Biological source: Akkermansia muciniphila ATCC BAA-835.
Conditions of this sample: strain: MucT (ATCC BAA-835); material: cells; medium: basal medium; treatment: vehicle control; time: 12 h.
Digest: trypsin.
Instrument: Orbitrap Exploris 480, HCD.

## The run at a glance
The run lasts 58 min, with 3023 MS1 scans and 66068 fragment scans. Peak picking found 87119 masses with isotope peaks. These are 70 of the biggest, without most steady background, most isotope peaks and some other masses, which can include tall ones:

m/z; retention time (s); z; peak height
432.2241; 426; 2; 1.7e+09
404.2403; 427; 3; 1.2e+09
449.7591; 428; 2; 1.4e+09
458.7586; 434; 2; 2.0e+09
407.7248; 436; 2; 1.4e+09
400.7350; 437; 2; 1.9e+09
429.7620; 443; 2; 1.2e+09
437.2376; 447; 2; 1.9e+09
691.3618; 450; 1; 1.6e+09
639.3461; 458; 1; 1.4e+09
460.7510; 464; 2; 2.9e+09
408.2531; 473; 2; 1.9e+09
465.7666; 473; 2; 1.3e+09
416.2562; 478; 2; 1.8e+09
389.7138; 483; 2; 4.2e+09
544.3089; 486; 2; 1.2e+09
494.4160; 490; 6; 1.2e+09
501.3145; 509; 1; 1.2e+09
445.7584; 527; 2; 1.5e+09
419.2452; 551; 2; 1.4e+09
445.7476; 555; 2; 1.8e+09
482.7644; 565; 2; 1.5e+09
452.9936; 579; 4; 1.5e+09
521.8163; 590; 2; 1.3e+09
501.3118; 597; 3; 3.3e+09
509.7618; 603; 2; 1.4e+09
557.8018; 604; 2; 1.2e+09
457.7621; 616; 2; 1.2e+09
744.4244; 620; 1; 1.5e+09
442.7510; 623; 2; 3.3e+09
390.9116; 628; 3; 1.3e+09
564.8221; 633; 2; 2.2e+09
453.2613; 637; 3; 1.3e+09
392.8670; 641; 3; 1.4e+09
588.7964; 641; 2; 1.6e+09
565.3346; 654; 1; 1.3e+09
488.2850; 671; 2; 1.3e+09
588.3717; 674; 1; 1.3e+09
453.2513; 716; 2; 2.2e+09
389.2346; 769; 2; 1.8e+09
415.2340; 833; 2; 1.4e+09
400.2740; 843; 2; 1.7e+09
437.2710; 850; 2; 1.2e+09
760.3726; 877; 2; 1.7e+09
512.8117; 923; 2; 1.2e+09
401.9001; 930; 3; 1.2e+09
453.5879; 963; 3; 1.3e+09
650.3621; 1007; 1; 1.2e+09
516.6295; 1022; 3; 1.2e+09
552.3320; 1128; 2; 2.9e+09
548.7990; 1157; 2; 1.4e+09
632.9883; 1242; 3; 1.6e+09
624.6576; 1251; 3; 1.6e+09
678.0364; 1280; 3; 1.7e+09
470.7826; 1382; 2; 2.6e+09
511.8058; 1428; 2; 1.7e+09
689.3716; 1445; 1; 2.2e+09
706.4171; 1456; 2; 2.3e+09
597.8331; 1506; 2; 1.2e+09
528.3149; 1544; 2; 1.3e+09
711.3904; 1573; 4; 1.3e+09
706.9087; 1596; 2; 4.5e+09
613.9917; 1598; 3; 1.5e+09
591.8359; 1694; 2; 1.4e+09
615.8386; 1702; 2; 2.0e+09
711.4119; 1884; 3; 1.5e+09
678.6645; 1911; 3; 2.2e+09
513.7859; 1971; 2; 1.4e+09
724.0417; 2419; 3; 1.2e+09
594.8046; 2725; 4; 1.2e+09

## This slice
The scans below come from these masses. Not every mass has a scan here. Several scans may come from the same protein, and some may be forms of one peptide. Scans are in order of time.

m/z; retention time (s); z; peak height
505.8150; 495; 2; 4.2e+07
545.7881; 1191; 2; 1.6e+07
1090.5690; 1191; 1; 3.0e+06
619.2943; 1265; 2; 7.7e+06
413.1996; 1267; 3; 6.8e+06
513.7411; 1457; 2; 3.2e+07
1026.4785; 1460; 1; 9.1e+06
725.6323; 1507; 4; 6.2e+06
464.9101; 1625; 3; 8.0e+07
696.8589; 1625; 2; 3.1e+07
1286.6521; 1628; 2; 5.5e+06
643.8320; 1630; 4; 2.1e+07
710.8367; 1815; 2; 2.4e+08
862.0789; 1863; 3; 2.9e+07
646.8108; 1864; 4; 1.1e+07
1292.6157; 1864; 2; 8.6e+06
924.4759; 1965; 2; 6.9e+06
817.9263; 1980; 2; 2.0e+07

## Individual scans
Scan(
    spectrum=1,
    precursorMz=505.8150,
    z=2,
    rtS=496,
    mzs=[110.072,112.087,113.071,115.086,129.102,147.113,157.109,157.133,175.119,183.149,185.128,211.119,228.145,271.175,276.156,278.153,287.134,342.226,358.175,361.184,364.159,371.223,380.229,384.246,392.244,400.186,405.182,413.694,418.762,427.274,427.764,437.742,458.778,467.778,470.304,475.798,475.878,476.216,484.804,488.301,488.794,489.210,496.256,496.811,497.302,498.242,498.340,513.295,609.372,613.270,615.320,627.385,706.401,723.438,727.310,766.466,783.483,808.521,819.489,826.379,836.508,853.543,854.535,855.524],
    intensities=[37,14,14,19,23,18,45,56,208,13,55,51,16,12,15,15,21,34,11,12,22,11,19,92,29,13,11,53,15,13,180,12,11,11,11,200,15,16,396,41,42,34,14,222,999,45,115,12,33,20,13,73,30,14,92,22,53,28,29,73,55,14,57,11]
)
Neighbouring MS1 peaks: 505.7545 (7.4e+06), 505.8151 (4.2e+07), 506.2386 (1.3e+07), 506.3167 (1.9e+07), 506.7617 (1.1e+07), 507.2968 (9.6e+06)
Best candidate: ARREPIIR (prob. 99%)
Protein: Bifunctional purine biosynthesis protein PurH (purH, B2URE6)
Matched peaks:
- immonium R-NH3, 112.087
- y1-H2O, 157.109
- y1, 175.119
- b2-NH3, 211.119
- b2, 228.145
- y2-NH3, 271.175
- b3, 384.246
- y6²⁺, 392.244
- b7²⁺, 418.762
- y7²⁺, 470.304
- b4-NH3, 496.256
- parent-H2O²⁺, 496.811
- parent-NH3²⁺, 497.302
- y4, 498.340
- b4, 513.295
- y5-H2O, 609.372
- y5, 627.385
- b6-NH3, 706.401
- y6-NH3, 766.466
- y6, 783.483
- b7-NH3, 819.489
- b7, 836.508
Probable second peptide in the scan: ALVNDHGER (2+, m/z 505.75): b2 185.128, y3 361.184, y4 498.242, y5 613.270, y6 727.310, y7 826.379

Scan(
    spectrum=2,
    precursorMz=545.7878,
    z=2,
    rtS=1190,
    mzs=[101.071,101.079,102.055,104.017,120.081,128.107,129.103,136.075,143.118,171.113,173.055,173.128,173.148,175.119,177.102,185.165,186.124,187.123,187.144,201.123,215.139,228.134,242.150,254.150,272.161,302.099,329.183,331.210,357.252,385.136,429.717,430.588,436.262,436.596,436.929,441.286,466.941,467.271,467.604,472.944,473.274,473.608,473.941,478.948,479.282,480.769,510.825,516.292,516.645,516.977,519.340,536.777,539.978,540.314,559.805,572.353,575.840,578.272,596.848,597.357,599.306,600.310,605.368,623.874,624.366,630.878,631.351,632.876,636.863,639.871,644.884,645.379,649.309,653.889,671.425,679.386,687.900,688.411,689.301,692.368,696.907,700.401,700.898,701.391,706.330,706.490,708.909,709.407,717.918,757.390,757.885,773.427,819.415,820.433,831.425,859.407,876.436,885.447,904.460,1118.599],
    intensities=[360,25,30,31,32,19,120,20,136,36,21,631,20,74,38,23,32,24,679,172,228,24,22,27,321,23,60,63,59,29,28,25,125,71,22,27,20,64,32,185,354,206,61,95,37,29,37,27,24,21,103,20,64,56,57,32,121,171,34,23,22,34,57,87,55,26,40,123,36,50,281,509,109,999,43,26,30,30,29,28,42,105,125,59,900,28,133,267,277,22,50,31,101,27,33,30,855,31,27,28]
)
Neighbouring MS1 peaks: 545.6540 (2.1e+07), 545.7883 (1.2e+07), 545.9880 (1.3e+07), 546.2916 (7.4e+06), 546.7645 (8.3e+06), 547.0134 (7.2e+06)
Best candidate: TLGIGAGQMSR (prob. 99%)
Protein: Bifunctional purine biosynthesis protein PurH (purH, B2URE6)
Matched peaks:
- immonium Q, 101.071
- y1, 175.119
- a2, 187.144
- b2, 215.139
- internal-GIG, 228.134
- internal-IGA, 242.150
- b3-H2O, 254.150
- b3, 272.161
- y9-H2O²⁺, 429.717
- parent-H2O²⁺, 536.777
- y5, 578.272
- y6, 649.309
- y7-NH3, 689.301
- y7, 706.330
- y8, 819.415
- y9-NH3, 859.407
- y9, 876.436
Probable second peptide in the scan: DGETISAGTMVAKTPR (3+, m/z 545.28): b2 173.055, b3 302.099, y5 572.353, y6 671.425, y11 1118.599

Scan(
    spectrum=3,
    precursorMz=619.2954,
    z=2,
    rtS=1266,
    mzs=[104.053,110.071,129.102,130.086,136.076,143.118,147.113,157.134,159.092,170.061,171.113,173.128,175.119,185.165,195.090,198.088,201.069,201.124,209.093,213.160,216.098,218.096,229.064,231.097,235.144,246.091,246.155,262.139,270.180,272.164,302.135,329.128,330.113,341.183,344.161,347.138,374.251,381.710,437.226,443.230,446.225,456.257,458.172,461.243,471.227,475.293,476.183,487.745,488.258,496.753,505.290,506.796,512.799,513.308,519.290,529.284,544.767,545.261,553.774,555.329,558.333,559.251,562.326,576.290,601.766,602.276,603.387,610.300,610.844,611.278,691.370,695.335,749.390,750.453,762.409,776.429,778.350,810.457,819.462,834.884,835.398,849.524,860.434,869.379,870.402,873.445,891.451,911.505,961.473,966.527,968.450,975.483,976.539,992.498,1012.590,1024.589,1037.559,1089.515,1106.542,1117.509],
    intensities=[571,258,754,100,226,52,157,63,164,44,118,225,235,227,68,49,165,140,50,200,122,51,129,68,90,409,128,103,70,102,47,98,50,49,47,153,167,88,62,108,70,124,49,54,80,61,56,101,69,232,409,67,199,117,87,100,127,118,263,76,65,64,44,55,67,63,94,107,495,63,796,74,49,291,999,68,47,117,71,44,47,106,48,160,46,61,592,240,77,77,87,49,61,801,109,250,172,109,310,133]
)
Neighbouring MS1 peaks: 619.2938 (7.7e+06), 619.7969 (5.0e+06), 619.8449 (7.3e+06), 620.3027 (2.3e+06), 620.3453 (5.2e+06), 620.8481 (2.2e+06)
Best candidate: MNTEAWMKAR (prob. 99%)
Protein: Bifunctional purine biosynthesis protein PurH (purH, B2URE6)
Matched peaks:
- immonium M, 104.053
- immonium W, 159.092
- y1, 175.119
- internal-NT-H2O, 198.088
- internal-NT, 216.098
- a2, 218.096
- b2-NH3, 229.064
- internal-TE, 231.097
- b2, 246.091
- y2, 246.155
- internal-TEA, 302.135
- b3-H2O, 329.128
- b3-NH3, 330.113
- b3, 347.138
- y3, 374.251
- y6²⁺, 381.710
- y7-H2O²⁺, 437.226
- y7²⁺, 446.225
- b4-H2O, 458.172
- b4, 476.183
- y8-H2O²⁺, 487.745
- y8²⁺, 496.753
- y4, 505.290
- y9-H2O²⁺, 544.767
- y9-NH3²⁺, 545.261
- y9²⁺, 553.774
- y5, 691.370
- y6, 762.409
- y7-H2O, 873.445
- y7, 891.451
- y8, 992.498
- y9-NH3, 1089.515
- y9, 1106.542

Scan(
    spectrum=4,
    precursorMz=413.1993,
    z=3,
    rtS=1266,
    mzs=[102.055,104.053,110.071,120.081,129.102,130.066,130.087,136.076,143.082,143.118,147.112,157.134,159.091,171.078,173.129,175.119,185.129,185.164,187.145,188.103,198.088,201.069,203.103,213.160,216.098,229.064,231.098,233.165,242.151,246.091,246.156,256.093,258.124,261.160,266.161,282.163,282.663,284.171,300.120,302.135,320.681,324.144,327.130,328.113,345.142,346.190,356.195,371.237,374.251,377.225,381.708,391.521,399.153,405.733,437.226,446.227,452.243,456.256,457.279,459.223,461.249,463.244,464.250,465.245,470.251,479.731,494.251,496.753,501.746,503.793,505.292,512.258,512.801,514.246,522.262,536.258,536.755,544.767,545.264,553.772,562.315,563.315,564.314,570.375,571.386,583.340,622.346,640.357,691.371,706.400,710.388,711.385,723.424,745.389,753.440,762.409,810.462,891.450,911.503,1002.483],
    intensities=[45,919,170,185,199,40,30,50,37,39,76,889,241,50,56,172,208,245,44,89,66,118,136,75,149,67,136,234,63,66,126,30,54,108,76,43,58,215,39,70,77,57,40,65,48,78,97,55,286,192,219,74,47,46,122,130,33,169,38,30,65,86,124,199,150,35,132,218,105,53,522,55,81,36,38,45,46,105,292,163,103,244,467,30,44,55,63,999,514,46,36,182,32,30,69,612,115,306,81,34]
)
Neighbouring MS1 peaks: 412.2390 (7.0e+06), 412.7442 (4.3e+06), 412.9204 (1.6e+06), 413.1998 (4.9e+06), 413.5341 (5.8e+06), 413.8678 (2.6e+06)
Same neutral mass as scan 3, in a different charge state and at about the same time. Shared peaks include scan 3's y4, y5, y6, y6²⁺, y7, y7²⁺, y8²⁺ and y9²⁺.
Best candidate: MNTEAWMKAR (prob. 99%)
Protein: Bifunctional purine biosynthesis protein PurH (purH, B2URE6)
Matched peaks:
- immonium E, 102.055
- immonium M, 104.053
- immonium W, 159.091
- y1, 175.119
- b2-NH3, 229.064
- b2, 246.091
- y2, 246.156
- internal-TEA, 302.135
- internal-NTE-H2O, 327.130
- internal-NTE, 345.142
- y5²⁺, 346.190
- y3, 374.251
- y6²⁺, 381.708
- y7-H2O²⁺, 437.226
- y7²⁺, 446.227
- y8²⁺, 496.753
- y4, 505.292
- y9-H2O²⁺, 544.767
- y9-NH3²⁺, 545.264
- y9²⁺, 553.772
- y5, 691.371
- y6-NH3, 745.389
- y6, 762.409
- y7, 891.450

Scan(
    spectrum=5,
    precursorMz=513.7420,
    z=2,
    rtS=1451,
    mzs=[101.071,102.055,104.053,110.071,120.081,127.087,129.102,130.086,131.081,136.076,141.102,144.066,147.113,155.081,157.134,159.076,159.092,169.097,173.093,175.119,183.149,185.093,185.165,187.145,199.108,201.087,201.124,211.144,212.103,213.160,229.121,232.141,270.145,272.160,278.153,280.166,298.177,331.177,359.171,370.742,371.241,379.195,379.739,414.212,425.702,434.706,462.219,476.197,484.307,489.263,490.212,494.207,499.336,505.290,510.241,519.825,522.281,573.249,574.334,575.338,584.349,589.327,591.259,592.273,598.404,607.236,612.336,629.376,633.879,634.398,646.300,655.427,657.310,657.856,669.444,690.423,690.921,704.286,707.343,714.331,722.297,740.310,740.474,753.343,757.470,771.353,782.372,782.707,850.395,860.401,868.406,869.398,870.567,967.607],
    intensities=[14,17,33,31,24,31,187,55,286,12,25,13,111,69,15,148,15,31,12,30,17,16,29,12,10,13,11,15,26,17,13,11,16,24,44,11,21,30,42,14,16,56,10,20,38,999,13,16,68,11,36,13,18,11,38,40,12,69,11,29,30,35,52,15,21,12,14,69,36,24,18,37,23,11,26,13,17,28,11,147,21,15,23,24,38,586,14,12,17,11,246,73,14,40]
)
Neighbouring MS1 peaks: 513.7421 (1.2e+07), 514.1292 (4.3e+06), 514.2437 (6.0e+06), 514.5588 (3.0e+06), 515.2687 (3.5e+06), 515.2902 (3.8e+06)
Best candidate: SAPGGFMTMK (prob. 99%)
Protein: Bifunctional purine biosynthesis protein PurH (purH, B2URE6)
Matched peaks:
- immonium M, 104.053
- immonium F, 120.081
- internal-PG-CO, 127.087
- y1-H2O, 129.102
- y1-NH3, 130.086
- a2, 131.081
- internal-AP-CO, 141.102
- y1, 147.113
- internal-PG, 155.081
- b2, 159.076
- internal-AP, 169.097
- internal-PGG, 212.103
- y2, 278.153
- internal-PGGF, 359.171
- y8-H2O²⁺, 425.702
- y8²⁺, 434.706
- internal-PGGFM, 490.212
- y4, 510.241
- internal-PGGFMT, 591.259
- y5, 657.310
- y6, 714.331
- y7-H2O, 753.343
- y7, 771.353
- y8-H2O, 850.395
- y8, 868.406

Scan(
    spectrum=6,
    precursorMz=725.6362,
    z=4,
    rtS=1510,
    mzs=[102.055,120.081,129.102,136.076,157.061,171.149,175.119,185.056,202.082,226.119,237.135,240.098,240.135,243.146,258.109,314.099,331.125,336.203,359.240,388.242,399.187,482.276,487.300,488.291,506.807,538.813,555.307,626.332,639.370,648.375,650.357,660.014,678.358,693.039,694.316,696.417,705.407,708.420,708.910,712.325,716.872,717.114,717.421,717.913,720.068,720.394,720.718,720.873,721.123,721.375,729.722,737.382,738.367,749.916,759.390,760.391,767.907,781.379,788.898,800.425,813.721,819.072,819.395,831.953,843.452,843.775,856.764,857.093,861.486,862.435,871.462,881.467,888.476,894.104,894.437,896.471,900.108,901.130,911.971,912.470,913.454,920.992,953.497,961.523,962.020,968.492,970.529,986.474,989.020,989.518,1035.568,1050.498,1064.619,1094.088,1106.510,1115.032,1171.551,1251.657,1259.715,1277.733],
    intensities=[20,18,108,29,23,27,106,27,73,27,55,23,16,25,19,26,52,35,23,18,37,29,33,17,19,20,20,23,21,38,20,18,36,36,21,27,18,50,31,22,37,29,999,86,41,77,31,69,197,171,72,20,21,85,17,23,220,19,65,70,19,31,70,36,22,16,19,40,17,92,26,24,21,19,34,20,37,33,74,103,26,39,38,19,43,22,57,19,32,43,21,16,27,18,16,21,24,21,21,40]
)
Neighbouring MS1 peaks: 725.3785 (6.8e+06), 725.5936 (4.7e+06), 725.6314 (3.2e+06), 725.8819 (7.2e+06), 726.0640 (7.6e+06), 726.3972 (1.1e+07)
Best candidate: VVKQVHSNAIVFGGTDRTLGIGAGQMSR with an M+1 precursor (prob. 45%); alternatively VVKQVHSN[Deamidated]AIVFGGTDRTLGIGAGQMSR (prob. 25%); alternatively VVKQ[Deamidated]VHSNAIVFGGTDRTLGIGAGQMSR (prob. 5%)
A deamidated peptide is hard to tell from a heavier isotope of the unmodified one.
Protein: Bifunctional purine biosynthesis protein PurH (purH, B2URE6), if the peptide is right
Matched peaks (first sequence):
- immonium F, 120.081
- a2, 171.149
- y1, 175.119
- b9²⁺, 482.276
- b10²⁺, 538.813
- parent-H2O⁴⁺, 720.873
- parent-NH3⁴⁺, 721.123
- parent-NH3⁴⁺ iso1, 721.375
- y15²⁺, 760.391
- y16²⁺, 788.898
- y17²⁺, 862.435
- b17-NH3²⁺, 896.471
- y18²⁺, 911.971
- y18²⁺ iso1, 912.470
- y19²⁺, 968.492
- y10, 989.518

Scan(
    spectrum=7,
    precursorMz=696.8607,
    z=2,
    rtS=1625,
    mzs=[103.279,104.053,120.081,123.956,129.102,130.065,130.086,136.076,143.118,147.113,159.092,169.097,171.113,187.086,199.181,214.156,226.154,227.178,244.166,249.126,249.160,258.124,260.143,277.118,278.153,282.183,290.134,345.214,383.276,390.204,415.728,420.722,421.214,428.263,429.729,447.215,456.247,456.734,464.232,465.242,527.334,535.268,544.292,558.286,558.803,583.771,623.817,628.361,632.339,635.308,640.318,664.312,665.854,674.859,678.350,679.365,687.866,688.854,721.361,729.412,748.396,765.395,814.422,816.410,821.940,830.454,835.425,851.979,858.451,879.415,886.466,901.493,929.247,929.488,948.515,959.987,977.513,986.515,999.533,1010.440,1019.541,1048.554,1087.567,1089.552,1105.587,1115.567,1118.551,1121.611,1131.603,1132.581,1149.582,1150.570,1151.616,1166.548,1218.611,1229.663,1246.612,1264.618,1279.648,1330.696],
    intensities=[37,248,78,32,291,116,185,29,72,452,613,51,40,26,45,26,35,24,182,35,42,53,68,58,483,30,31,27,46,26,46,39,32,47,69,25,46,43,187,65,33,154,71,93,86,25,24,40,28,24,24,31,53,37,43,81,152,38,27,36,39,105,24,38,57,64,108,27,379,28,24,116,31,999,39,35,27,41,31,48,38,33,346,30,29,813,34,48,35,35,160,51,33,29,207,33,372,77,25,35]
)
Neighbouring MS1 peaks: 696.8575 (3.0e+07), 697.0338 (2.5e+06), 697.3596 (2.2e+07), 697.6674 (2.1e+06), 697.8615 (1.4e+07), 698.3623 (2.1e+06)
Best candidate: IIRMNTEAWMK (prob. 99%)
Protein: Bifunctional purine biosynthesis protein PurH (purH, B2URE6)
Matched peaks:
- immonium M, 104.053
- y1-H2O, 129.102
- y1-NH3, 130.086
- y1, 147.113
- immonium W, 159.092
- a2, 199.181
- b2, 227.178
- internal-AW, 258.124
- y2-H2O, 260.143
- y2, 278.153
- b3, 383.276
- b7-H2O²⁺, 420.722
- b7-NH3²⁺, 421.214
- b7²⁺, 429.729
- b8-H2O²⁺, 456.247
- b8-NH3²⁺, 456.734
- y3, 464.232
- b8²⁺, 465.242
- y4, 535.268
- b9²⁺, 558.286
- y9²⁺, 583.771
- b5, 628.361
- y10²⁺, 640.318
- y5, 664.312
- b6, 729.412
- a7, 830.454
- b7, 858.451
- y7, 879.415
- a8, 901.493
- b8, 929.488
- y8, 1010.440
- a9, 1087.567
- b9, 1115.567
- y9, 1166.548
- a10, 1218.611
- b10, 1246.612
Probable second peptide in the scan: IYPAISLSQSGTR (2+, m/z 696.88): y6 635.308, y7 748.396, y8 835.425, y9 948.515

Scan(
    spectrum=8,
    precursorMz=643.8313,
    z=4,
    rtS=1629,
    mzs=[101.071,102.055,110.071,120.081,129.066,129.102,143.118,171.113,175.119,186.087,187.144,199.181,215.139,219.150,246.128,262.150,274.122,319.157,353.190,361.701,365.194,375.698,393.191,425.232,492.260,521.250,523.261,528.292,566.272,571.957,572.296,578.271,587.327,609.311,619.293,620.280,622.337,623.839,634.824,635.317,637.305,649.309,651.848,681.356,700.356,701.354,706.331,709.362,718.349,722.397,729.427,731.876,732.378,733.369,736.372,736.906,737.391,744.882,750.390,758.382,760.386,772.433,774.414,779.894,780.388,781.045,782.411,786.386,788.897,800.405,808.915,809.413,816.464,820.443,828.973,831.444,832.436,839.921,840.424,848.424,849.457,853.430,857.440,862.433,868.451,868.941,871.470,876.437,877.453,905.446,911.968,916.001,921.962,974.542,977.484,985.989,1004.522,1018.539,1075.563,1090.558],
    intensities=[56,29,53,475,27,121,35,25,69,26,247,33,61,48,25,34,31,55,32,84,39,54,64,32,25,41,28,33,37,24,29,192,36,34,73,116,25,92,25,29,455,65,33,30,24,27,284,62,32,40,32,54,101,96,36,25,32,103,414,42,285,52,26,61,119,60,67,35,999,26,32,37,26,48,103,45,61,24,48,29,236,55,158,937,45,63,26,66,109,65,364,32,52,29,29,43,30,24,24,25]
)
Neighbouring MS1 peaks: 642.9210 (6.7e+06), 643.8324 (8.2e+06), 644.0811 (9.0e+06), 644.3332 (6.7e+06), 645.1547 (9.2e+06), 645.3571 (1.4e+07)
Compared with scan 2, this peptide measures about 1481.74 Da heavier. The peaks in common include scan 2's y1, y5, y6, y7 and y9.
Best candidate: QVHSNAIVFGGTDRTLGIGAGQMSR (prob. 99%)
Protein: Bifunctional purine biosynthesis protein PurH (purH, B2URE6)
Matched peaks:
- a1, 101.071
- immonium H, 110.071
- immonium F, 120.081
- internal-GA, 129.066
- internal-LG-CO, 143.118
- internal-LG, 171.113
- y1, 175.119
- internal-NA, 186.087
- internal-TL-CO, 187.144
- internal-TL, 215.139
- y2, 262.150
- b6²⁺, 319.157
- b3, 365.194
- b7²⁺, 375.698
- y3, 393.191
- b8²⁺, 425.232
- y4, 521.250
- b5, 566.272
- y5, 578.271
- a6, 609.311
- b6-H2O, 619.293
- b6-NH3, 620.280
- y12²⁺, 623.839
- b6, 637.305
- y6, 649.309
- y13²⁺, 681.356
- y7, 706.331
- a7, 722.397
- y14²⁺, 731.876
- b7-H2O, 732.378
- b7-NH3, 733.369
- b7, 750.390
- y15²⁺, 760.386
- y16-H2O²⁺, 779.894
- y16-NH3²⁺, 780.388
- y16²⁺, 788.897
- b8-H2O, 831.444
- b8-NH3, 832.436
- b16-NH3²⁺, 840.424
- b8, 849.457
- y17-H2O²⁺, 853.430
- y17²⁺, 862.433
- b17-H2O²⁺, 868.451
- b17-NH3²⁺, 868.941
- y9, 876.437
- b17²⁺, 877.453
- y18²⁺, 911.968

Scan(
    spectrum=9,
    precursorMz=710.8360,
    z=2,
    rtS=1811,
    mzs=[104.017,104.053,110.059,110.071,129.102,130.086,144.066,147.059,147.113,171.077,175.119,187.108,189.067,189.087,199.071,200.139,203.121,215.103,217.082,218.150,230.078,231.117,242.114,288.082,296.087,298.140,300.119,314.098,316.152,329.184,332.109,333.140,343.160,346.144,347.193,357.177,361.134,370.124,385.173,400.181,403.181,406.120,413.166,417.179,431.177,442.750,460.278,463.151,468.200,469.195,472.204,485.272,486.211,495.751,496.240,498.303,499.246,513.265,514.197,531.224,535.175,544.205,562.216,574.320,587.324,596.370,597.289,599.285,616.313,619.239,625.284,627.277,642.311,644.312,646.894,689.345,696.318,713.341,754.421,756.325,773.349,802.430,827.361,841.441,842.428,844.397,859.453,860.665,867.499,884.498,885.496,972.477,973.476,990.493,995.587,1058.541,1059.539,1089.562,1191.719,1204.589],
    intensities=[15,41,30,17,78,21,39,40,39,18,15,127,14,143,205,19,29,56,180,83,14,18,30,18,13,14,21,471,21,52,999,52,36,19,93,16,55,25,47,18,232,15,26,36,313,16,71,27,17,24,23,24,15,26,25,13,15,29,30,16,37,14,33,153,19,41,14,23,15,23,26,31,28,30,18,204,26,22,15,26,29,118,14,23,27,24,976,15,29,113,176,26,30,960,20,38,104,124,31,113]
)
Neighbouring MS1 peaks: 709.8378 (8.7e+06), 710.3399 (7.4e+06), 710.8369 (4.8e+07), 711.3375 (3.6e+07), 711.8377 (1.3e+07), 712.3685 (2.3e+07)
Best candidate: DTDVMGLDNLEAK (prob. 99%)
Protein: Bifunctional purine biosynthesis protein PurH (purH, B2URE6)
Matched peaks:
- immonium M, 104.053
- y1-H2O, 129.102
- y1-NH3, 130.086
- y1, 147.113
- internal-DV-CO, 187.108
- internal-MG, 189.067
- a2, 189.087
- b2-H2O, 199.071
- y2-H2O, 200.139
- internal-VM-CO, 203.121
- internal-DV, 215.103
- b2, 217.082
- y2, 218.150
- internal-DN, 230.078
- internal-VM, 231.117
- internal-TDV-H2O, 298.140
- b3-H2O, 314.098
- internal-TDV, 316.152
- y3-H2O, 329.184
- b3, 332.109
- internal-LDN, 343.160
- internal-DVM, 346.144
- y3, 347.193
- internal-NLE, 357.177
- internal-GLDN, 400.181
- a4, 403.181
- b4-H2O, 413.166
- internal-MGLD, 417.179
- b4, 431.177
- y4, 460.278
- internal-DNLE, 472.204
- y9²⁺, 495.751
- b5-H2O, 544.205
- b5, 562.216
- y5, 574.320
- b6, 619.239
- y12-H2O²⁺, 644.312
- y6, 689.345
- y7, 802.430
- y8-H2O, 841.441
- y8-NH3, 842.428
- y8, 859.453
- y9-H2O, 972.477
- y9-H2O iso1, 973.476
- y9, 990.493
- y10, 1089.562
- y11, 1204.589

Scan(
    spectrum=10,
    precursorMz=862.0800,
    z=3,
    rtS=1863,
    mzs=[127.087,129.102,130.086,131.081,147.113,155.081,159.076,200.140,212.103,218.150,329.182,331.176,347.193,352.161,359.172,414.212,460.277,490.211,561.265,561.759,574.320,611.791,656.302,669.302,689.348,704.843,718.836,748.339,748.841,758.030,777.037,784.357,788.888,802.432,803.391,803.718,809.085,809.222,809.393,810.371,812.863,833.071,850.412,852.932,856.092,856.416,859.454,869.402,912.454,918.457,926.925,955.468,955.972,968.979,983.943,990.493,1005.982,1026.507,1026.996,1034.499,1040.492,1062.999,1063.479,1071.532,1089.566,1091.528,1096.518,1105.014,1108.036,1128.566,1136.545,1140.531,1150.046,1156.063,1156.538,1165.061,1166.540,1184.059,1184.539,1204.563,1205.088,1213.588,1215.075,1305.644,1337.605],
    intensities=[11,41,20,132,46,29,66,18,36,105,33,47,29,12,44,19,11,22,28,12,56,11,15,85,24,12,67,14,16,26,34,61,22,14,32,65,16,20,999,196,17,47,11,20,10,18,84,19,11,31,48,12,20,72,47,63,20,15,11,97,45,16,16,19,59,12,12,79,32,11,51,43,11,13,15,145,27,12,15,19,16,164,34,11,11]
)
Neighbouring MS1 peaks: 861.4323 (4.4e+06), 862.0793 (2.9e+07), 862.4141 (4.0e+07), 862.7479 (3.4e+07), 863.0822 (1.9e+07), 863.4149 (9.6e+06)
Compared with scan 9, this peptide measures about 1163.56 Da heavier. Shared peaks include scan 9's y3, y4, y5, y6, y7, y8, y9 and y10.
Best candidate: SAPGGFMTMKRDTDVMGLDNLEAK (prob. 99%)
Protein: Bifunctional purine biosynthesis protein PurH (purH, B2URE6)
Matched peaks:
- y1-H2O, 129.102
- y1-NH3, 130.086
- a2, 131.081
- y1, 147.113
- b2, 159.076
- y2-H2O, 200.140
- internal-PGG, 212.103
- y2, 218.150
- y3-H2O, 329.182
- y3, 347.193
- b5-H2O, 352.161
- internal-PGGF, 359.172
- y4, 460.277
- internal-PGGFM, 490.211
- y5, 574.320
- y6, 689.348
- b14²⁺, 748.339
- b14²⁺ iso1, 748.841
- y21³⁺, 777.037
- y14²⁺, 788.888
- y7, 802.432
- y22³⁺, 809.393
- y23³⁺, 833.071
- y15²⁺, 852.932
- y8, 859.454
- y16²⁺, 918.457
- y17²⁺, 968.979
- y9, 990.493
- y18²⁺, 1034.499
- y10, 1089.566
- y19²⁺, 1108.036
- y20²⁺, 1136.545
- y21-NH3²⁺, 1156.538
- y21²⁺, 1165.061
- y22²⁺, 1213.588
- y12, 1305.644

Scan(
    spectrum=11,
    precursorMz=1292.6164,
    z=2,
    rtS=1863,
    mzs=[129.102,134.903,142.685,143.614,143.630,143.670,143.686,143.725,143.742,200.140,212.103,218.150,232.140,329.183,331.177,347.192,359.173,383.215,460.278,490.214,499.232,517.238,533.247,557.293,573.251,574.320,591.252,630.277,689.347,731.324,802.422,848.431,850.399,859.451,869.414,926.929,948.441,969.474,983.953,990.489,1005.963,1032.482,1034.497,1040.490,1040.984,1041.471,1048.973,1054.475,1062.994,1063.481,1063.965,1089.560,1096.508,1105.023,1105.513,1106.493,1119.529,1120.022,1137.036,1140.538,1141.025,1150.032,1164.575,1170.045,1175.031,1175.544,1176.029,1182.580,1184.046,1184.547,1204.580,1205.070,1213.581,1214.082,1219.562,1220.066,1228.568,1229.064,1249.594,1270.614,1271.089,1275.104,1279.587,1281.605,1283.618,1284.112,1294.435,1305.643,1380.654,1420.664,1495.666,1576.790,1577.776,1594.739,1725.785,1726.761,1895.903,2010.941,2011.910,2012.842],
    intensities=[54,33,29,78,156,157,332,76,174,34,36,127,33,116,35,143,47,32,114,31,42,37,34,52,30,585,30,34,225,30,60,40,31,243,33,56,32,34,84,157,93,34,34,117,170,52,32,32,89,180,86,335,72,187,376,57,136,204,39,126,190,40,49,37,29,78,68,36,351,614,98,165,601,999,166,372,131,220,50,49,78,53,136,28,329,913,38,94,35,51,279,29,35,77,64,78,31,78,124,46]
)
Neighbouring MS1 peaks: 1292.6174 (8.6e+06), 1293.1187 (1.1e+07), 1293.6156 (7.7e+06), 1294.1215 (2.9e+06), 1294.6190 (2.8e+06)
The same neutral mass as scan 10, in a different charge state and at about the same time. Shared peaks include scan 10's y6, y7, y8, y9, y10, y12, y18²⁺ and y22²⁺.
Best candidate: SAPGGFMTMKRDTDVMGLDNLEAK (prob. 99%)
Protein: Bifunctional purine biosynthesis protein PurH (purH, B2URE6)
Matched peaks:
- y1-H2O, 129.102
- y2-H2O, 200.140
- internal-PGG, 212.103
- y2, 218.150
- y3-H2O, 329.183
- y3, 347.192
- internal-PGGF, 359.173
- y4, 460.278
- internal-PGGFM, 490.214
- b6-H2O, 499.232
- b6, 517.238
- y5-NH3, 557.293
- y5, 574.320
- b7-H2O, 630.277
- y6, 689.347
- b8-H2O, 731.324
- y7, 802.422
- y8, 859.451
- b18²⁺, 948.441
- y9, 990.489
- b19²⁺, 1005.963
- y18²⁺, 1034.497
- b20-NH3²⁺, 1054.475
- b20²⁺, 1062.994
- y10, 1089.560
- b21²⁺, 1119.529
- b21²⁺ iso1, 1120.022
- b11, 1164.575
- b22-H2O²⁺, 1175.031
- b22-NH3²⁺, 1175.544
- b22²⁺, 1184.046
- b22²⁺ iso1, 1184.547
- y11, 1204.580
- y22-NH3²⁺, 1205.070
- y22²⁺, 1213.581
- y22²⁺ iso1, 1214.082
- b23²⁺, 1219.562
- b23²⁺ iso1, 1220.066
- b12, 1279.587
- parent-H2O²⁺, 1283.618
- parent-NH3²⁺, 1284.112
- y12, 1305.643
- b13, 1380.654
- y13, 1420.664
- b14, 1495.666
- y14, 1576.790
- b15, 1594.739
- b16, 1725.785
- b18, 1895.903
- b19, 2010.941

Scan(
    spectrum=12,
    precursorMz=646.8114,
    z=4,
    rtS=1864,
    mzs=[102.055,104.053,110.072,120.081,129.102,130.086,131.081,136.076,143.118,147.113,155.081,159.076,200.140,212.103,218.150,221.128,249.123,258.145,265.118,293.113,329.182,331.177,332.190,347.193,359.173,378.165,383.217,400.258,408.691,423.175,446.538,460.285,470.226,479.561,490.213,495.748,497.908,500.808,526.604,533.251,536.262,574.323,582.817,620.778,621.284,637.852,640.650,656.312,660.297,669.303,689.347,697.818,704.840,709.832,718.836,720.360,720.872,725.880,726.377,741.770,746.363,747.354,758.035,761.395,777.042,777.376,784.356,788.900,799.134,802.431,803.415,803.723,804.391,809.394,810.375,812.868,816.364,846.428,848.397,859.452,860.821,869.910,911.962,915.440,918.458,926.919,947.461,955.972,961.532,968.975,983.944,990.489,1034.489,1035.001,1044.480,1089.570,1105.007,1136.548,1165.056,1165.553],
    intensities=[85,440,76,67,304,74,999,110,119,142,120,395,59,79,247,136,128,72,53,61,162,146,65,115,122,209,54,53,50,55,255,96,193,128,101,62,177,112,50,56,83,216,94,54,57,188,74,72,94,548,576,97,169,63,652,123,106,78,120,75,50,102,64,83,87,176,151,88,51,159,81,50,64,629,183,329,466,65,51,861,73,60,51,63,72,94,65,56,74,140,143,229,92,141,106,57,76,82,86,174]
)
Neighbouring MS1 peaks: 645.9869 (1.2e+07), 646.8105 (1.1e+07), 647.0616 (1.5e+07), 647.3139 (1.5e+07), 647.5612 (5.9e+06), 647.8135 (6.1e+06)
The same neutral mass as scan 10, in a different charge state and at about the same time. Shared peaks include scan 10's y14²⁺, y16²⁺, y17²⁺, y18²⁺, y20²⁺, y21²⁺, y21³⁺ and y22³⁺.
Best candidate: SAPGGFMTMKRDTDVMGLDNLEAK (prob. 99%)
Protein: Bifunctional purine biosynthesis protein PurH (purH, B2URE6)
Matched peaks:
- immonium E, 102.055
- immonium M, 104.053
- immonium F, 120.081
- y1-H2O, 129.102
- y1-NH3, 130.086
- a2, 131.081
- y1, 147.113
- internal-PG, 155.081
- b2, 159.076
- y2-H2O, 200.140
- internal-PGG, 212.103
- y2, 218.150
- y3-H2O, 329.182
- y3, 347.193
- internal-PGGF, 359.173
- y4, 460.285
- internal-PGGFM, 490.213
- y9²⁺, 495.748
- y5, 574.323
- y6, 689.347
- y20³⁺, 758.035
- y21³⁺, 777.042
- y21³⁺ iso1, 777.376
- y14²⁺, 788.900
- y7, 802.431
- y22³⁺, 809.394
- y8, 859.452
- y16²⁺, 918.458
- y17²⁺, 968.975
- y9, 990.489
- y18²⁺, 1034.489
- y10, 1089.570
- y20²⁺, 1136.548
- y21²⁺, 1165.056
- y21²⁺ iso1, 1165.553

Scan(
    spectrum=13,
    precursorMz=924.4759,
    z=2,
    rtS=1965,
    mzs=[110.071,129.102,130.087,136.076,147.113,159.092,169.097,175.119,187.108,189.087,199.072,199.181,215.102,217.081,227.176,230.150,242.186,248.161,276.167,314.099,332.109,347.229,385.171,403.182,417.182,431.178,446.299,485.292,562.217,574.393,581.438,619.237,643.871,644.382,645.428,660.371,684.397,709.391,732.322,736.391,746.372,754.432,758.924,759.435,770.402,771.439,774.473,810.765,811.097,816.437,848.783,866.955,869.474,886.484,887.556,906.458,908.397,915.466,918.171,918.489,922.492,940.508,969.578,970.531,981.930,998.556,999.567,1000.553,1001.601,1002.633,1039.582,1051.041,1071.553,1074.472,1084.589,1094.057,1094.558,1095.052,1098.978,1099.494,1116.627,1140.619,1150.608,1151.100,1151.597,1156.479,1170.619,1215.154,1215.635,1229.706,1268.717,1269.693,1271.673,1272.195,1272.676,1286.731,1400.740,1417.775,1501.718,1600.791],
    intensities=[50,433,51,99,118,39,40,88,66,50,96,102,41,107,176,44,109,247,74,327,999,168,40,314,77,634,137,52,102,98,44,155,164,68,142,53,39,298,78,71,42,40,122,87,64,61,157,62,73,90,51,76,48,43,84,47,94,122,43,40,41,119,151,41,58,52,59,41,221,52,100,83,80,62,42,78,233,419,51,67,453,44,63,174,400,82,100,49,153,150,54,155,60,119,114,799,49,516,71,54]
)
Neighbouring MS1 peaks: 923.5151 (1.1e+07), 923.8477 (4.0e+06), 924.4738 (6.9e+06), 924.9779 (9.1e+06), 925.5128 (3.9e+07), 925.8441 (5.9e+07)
Against scan 9, the neutral mass is about 427.28 Da heavier. Shared peaks include scan 9's b2, b3, b4, b5, b6 and y1. Shifted by that mass: that scan's y2 to 645.428 (y6 here), y3 to 774.473 (y7 here), y4 to 887.556 (y8 here), y5 to 1001.601 (y9 here), y6 to 1116.627 (y10 here).
Best candidate: DTDVMGLDNLEAKVVTK (prob. 99%)
Protein: Bifunctional purine biosynthesis protein PurH (purH, B2URE6)
Matched peaks:
- y1-H2O, 129.102
- y1-NH3, 130.087
- y1, 147.113
- internal-DV-CO, 187.108
- a2, 189.087
- b2-H2O, 199.072
- internal-DV, 215.102
- b2, 217.081
- y2-H2O, 230.150
- y2, 248.161
- b3-H2O, 314.099
- b3, 332.109
- y3, 347.229
- a4, 403.182
- internal-MGLD, 417.182
- b4, 431.178
- y4, 446.299
- b5, 562.217
- y5, 574.393
- b6, 619.237
- y12²⁺, 643.871
- y6, 645.428
- y13²⁺, 709.391
- b7, 732.322
- y14²⁺, 758.924
- y7, 774.473
- y15²⁺, 816.437
- y16²⁺, 866.955
- y8, 887.556
- parent-H2O²⁺, 915.466
- y9, 1001.601
- b10, 1074.472
- y10, 1116.627
- y11, 1229.706
- y12-H2O, 1268.717
- y12-NH3, 1269.693
- y12, 1286.731
- y13-NH3, 1400.740
- y13, 1417.775
- b14, 1501.718
- b15, 1600.791

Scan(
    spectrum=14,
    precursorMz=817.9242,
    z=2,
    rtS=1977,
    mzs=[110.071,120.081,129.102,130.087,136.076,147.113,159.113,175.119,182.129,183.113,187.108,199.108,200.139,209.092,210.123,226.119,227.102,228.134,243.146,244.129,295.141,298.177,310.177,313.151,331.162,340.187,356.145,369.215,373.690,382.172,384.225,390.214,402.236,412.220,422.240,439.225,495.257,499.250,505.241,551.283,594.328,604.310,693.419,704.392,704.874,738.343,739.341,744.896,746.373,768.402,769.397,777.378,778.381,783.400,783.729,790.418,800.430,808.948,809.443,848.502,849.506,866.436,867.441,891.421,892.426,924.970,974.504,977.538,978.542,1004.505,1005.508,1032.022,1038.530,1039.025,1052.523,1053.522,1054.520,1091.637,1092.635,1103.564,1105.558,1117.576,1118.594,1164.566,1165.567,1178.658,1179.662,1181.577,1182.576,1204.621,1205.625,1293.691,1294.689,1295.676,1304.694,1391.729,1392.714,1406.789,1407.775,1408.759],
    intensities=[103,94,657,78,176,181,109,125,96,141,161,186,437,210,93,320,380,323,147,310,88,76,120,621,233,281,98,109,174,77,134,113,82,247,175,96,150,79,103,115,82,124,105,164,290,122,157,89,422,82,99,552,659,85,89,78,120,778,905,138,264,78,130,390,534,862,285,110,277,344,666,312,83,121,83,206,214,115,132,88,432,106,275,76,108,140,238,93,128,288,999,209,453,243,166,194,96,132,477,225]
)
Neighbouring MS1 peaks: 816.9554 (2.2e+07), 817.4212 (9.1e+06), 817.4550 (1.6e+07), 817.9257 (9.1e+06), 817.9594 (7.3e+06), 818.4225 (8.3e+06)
Best candidate: SGVSVSIINPEEFQK with an M+1 precursor (prob. 90%)
Protein: TonB-dependent receptor (Amuc_1684, B2UM58)
Matched peaks:
- immonium F, 120.081
- y1-H2O, 129.102
- y1-NH3, 130.087
- y1, 147.113
- b3-H2O, 226.119
- b3, 244.129
- b4-H2O, 313.151
- b4, 331.162
- b5-H2O, 412.220
- y3, 422.240
- b6-H2O, 499.250
- y4, 551.283
- y6, 777.378
- y6 iso1, 778.381
- y7, 891.421
- y7 iso1, 892.426
- y8, 1004.505
- y8 iso1, 1005.508
- y10, 1204.621
- y10 iso1, 1205.625
Probable second peptide in the scan: NKFDVPATVLTIEYDPNRTCR (3+, m/z 818.08): y1 175.119, b2 243.146, b3 390.214, b4 505.241, b5 604.310, y6 746.373

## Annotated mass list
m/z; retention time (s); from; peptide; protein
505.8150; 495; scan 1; ARREPIIR; purH
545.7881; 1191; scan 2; TLGIGAGQMSR; purH
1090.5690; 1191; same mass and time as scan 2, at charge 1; TLGIGAGQMSR; purH
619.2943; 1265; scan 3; MNTEAWMKAR; purH
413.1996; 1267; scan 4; MNTEAWMKAR; purH
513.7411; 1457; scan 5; SAPGGFMTMK; purH
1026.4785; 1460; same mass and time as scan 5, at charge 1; SAPGGFMTMK; purH
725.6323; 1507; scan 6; VVKQVHSNAIVFGGTDRTLGIGAGQMSR with an M+1 precursor (only a guess); purH, if the peptide is right
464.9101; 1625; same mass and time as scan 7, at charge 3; IIRMNTEAWMK; purH
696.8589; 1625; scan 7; IIRMNTEAWMK; purH
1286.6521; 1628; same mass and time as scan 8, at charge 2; QVHSNAIVFGGTDRTLGIGAGQMSR; purH
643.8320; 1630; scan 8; QVHSNAIVFGGTDRTLGIGAGQMSR; purH
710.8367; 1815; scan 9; DTDVMGLDNLEAK; purH
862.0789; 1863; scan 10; SAPGGFMTMKRDTDVMGLDNLEAK; purH
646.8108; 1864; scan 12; SAPGGFMTMKRDTDVMGLDNLEAK; purH
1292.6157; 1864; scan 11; SAPGGFMTMKRDTDVMGLDNLEAK; purH
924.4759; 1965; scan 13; DTDVMGLDNLEAKVVTK; purH
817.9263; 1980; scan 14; SGVSVSIINPEEFQK with an M+1 precursor; TonB-dependent receptor (B2UM58)

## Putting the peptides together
- Scans 1, 2, 3, 4, 5, 7, 8, 9, 10, 11, 12 and 13: 9 peptides of Bifunctional purine biosynthesis protein PurH (purH, B2URE6). These scans cover residues 346-392 and 412-436 of its 515 residues. Scan 6 may belong here too.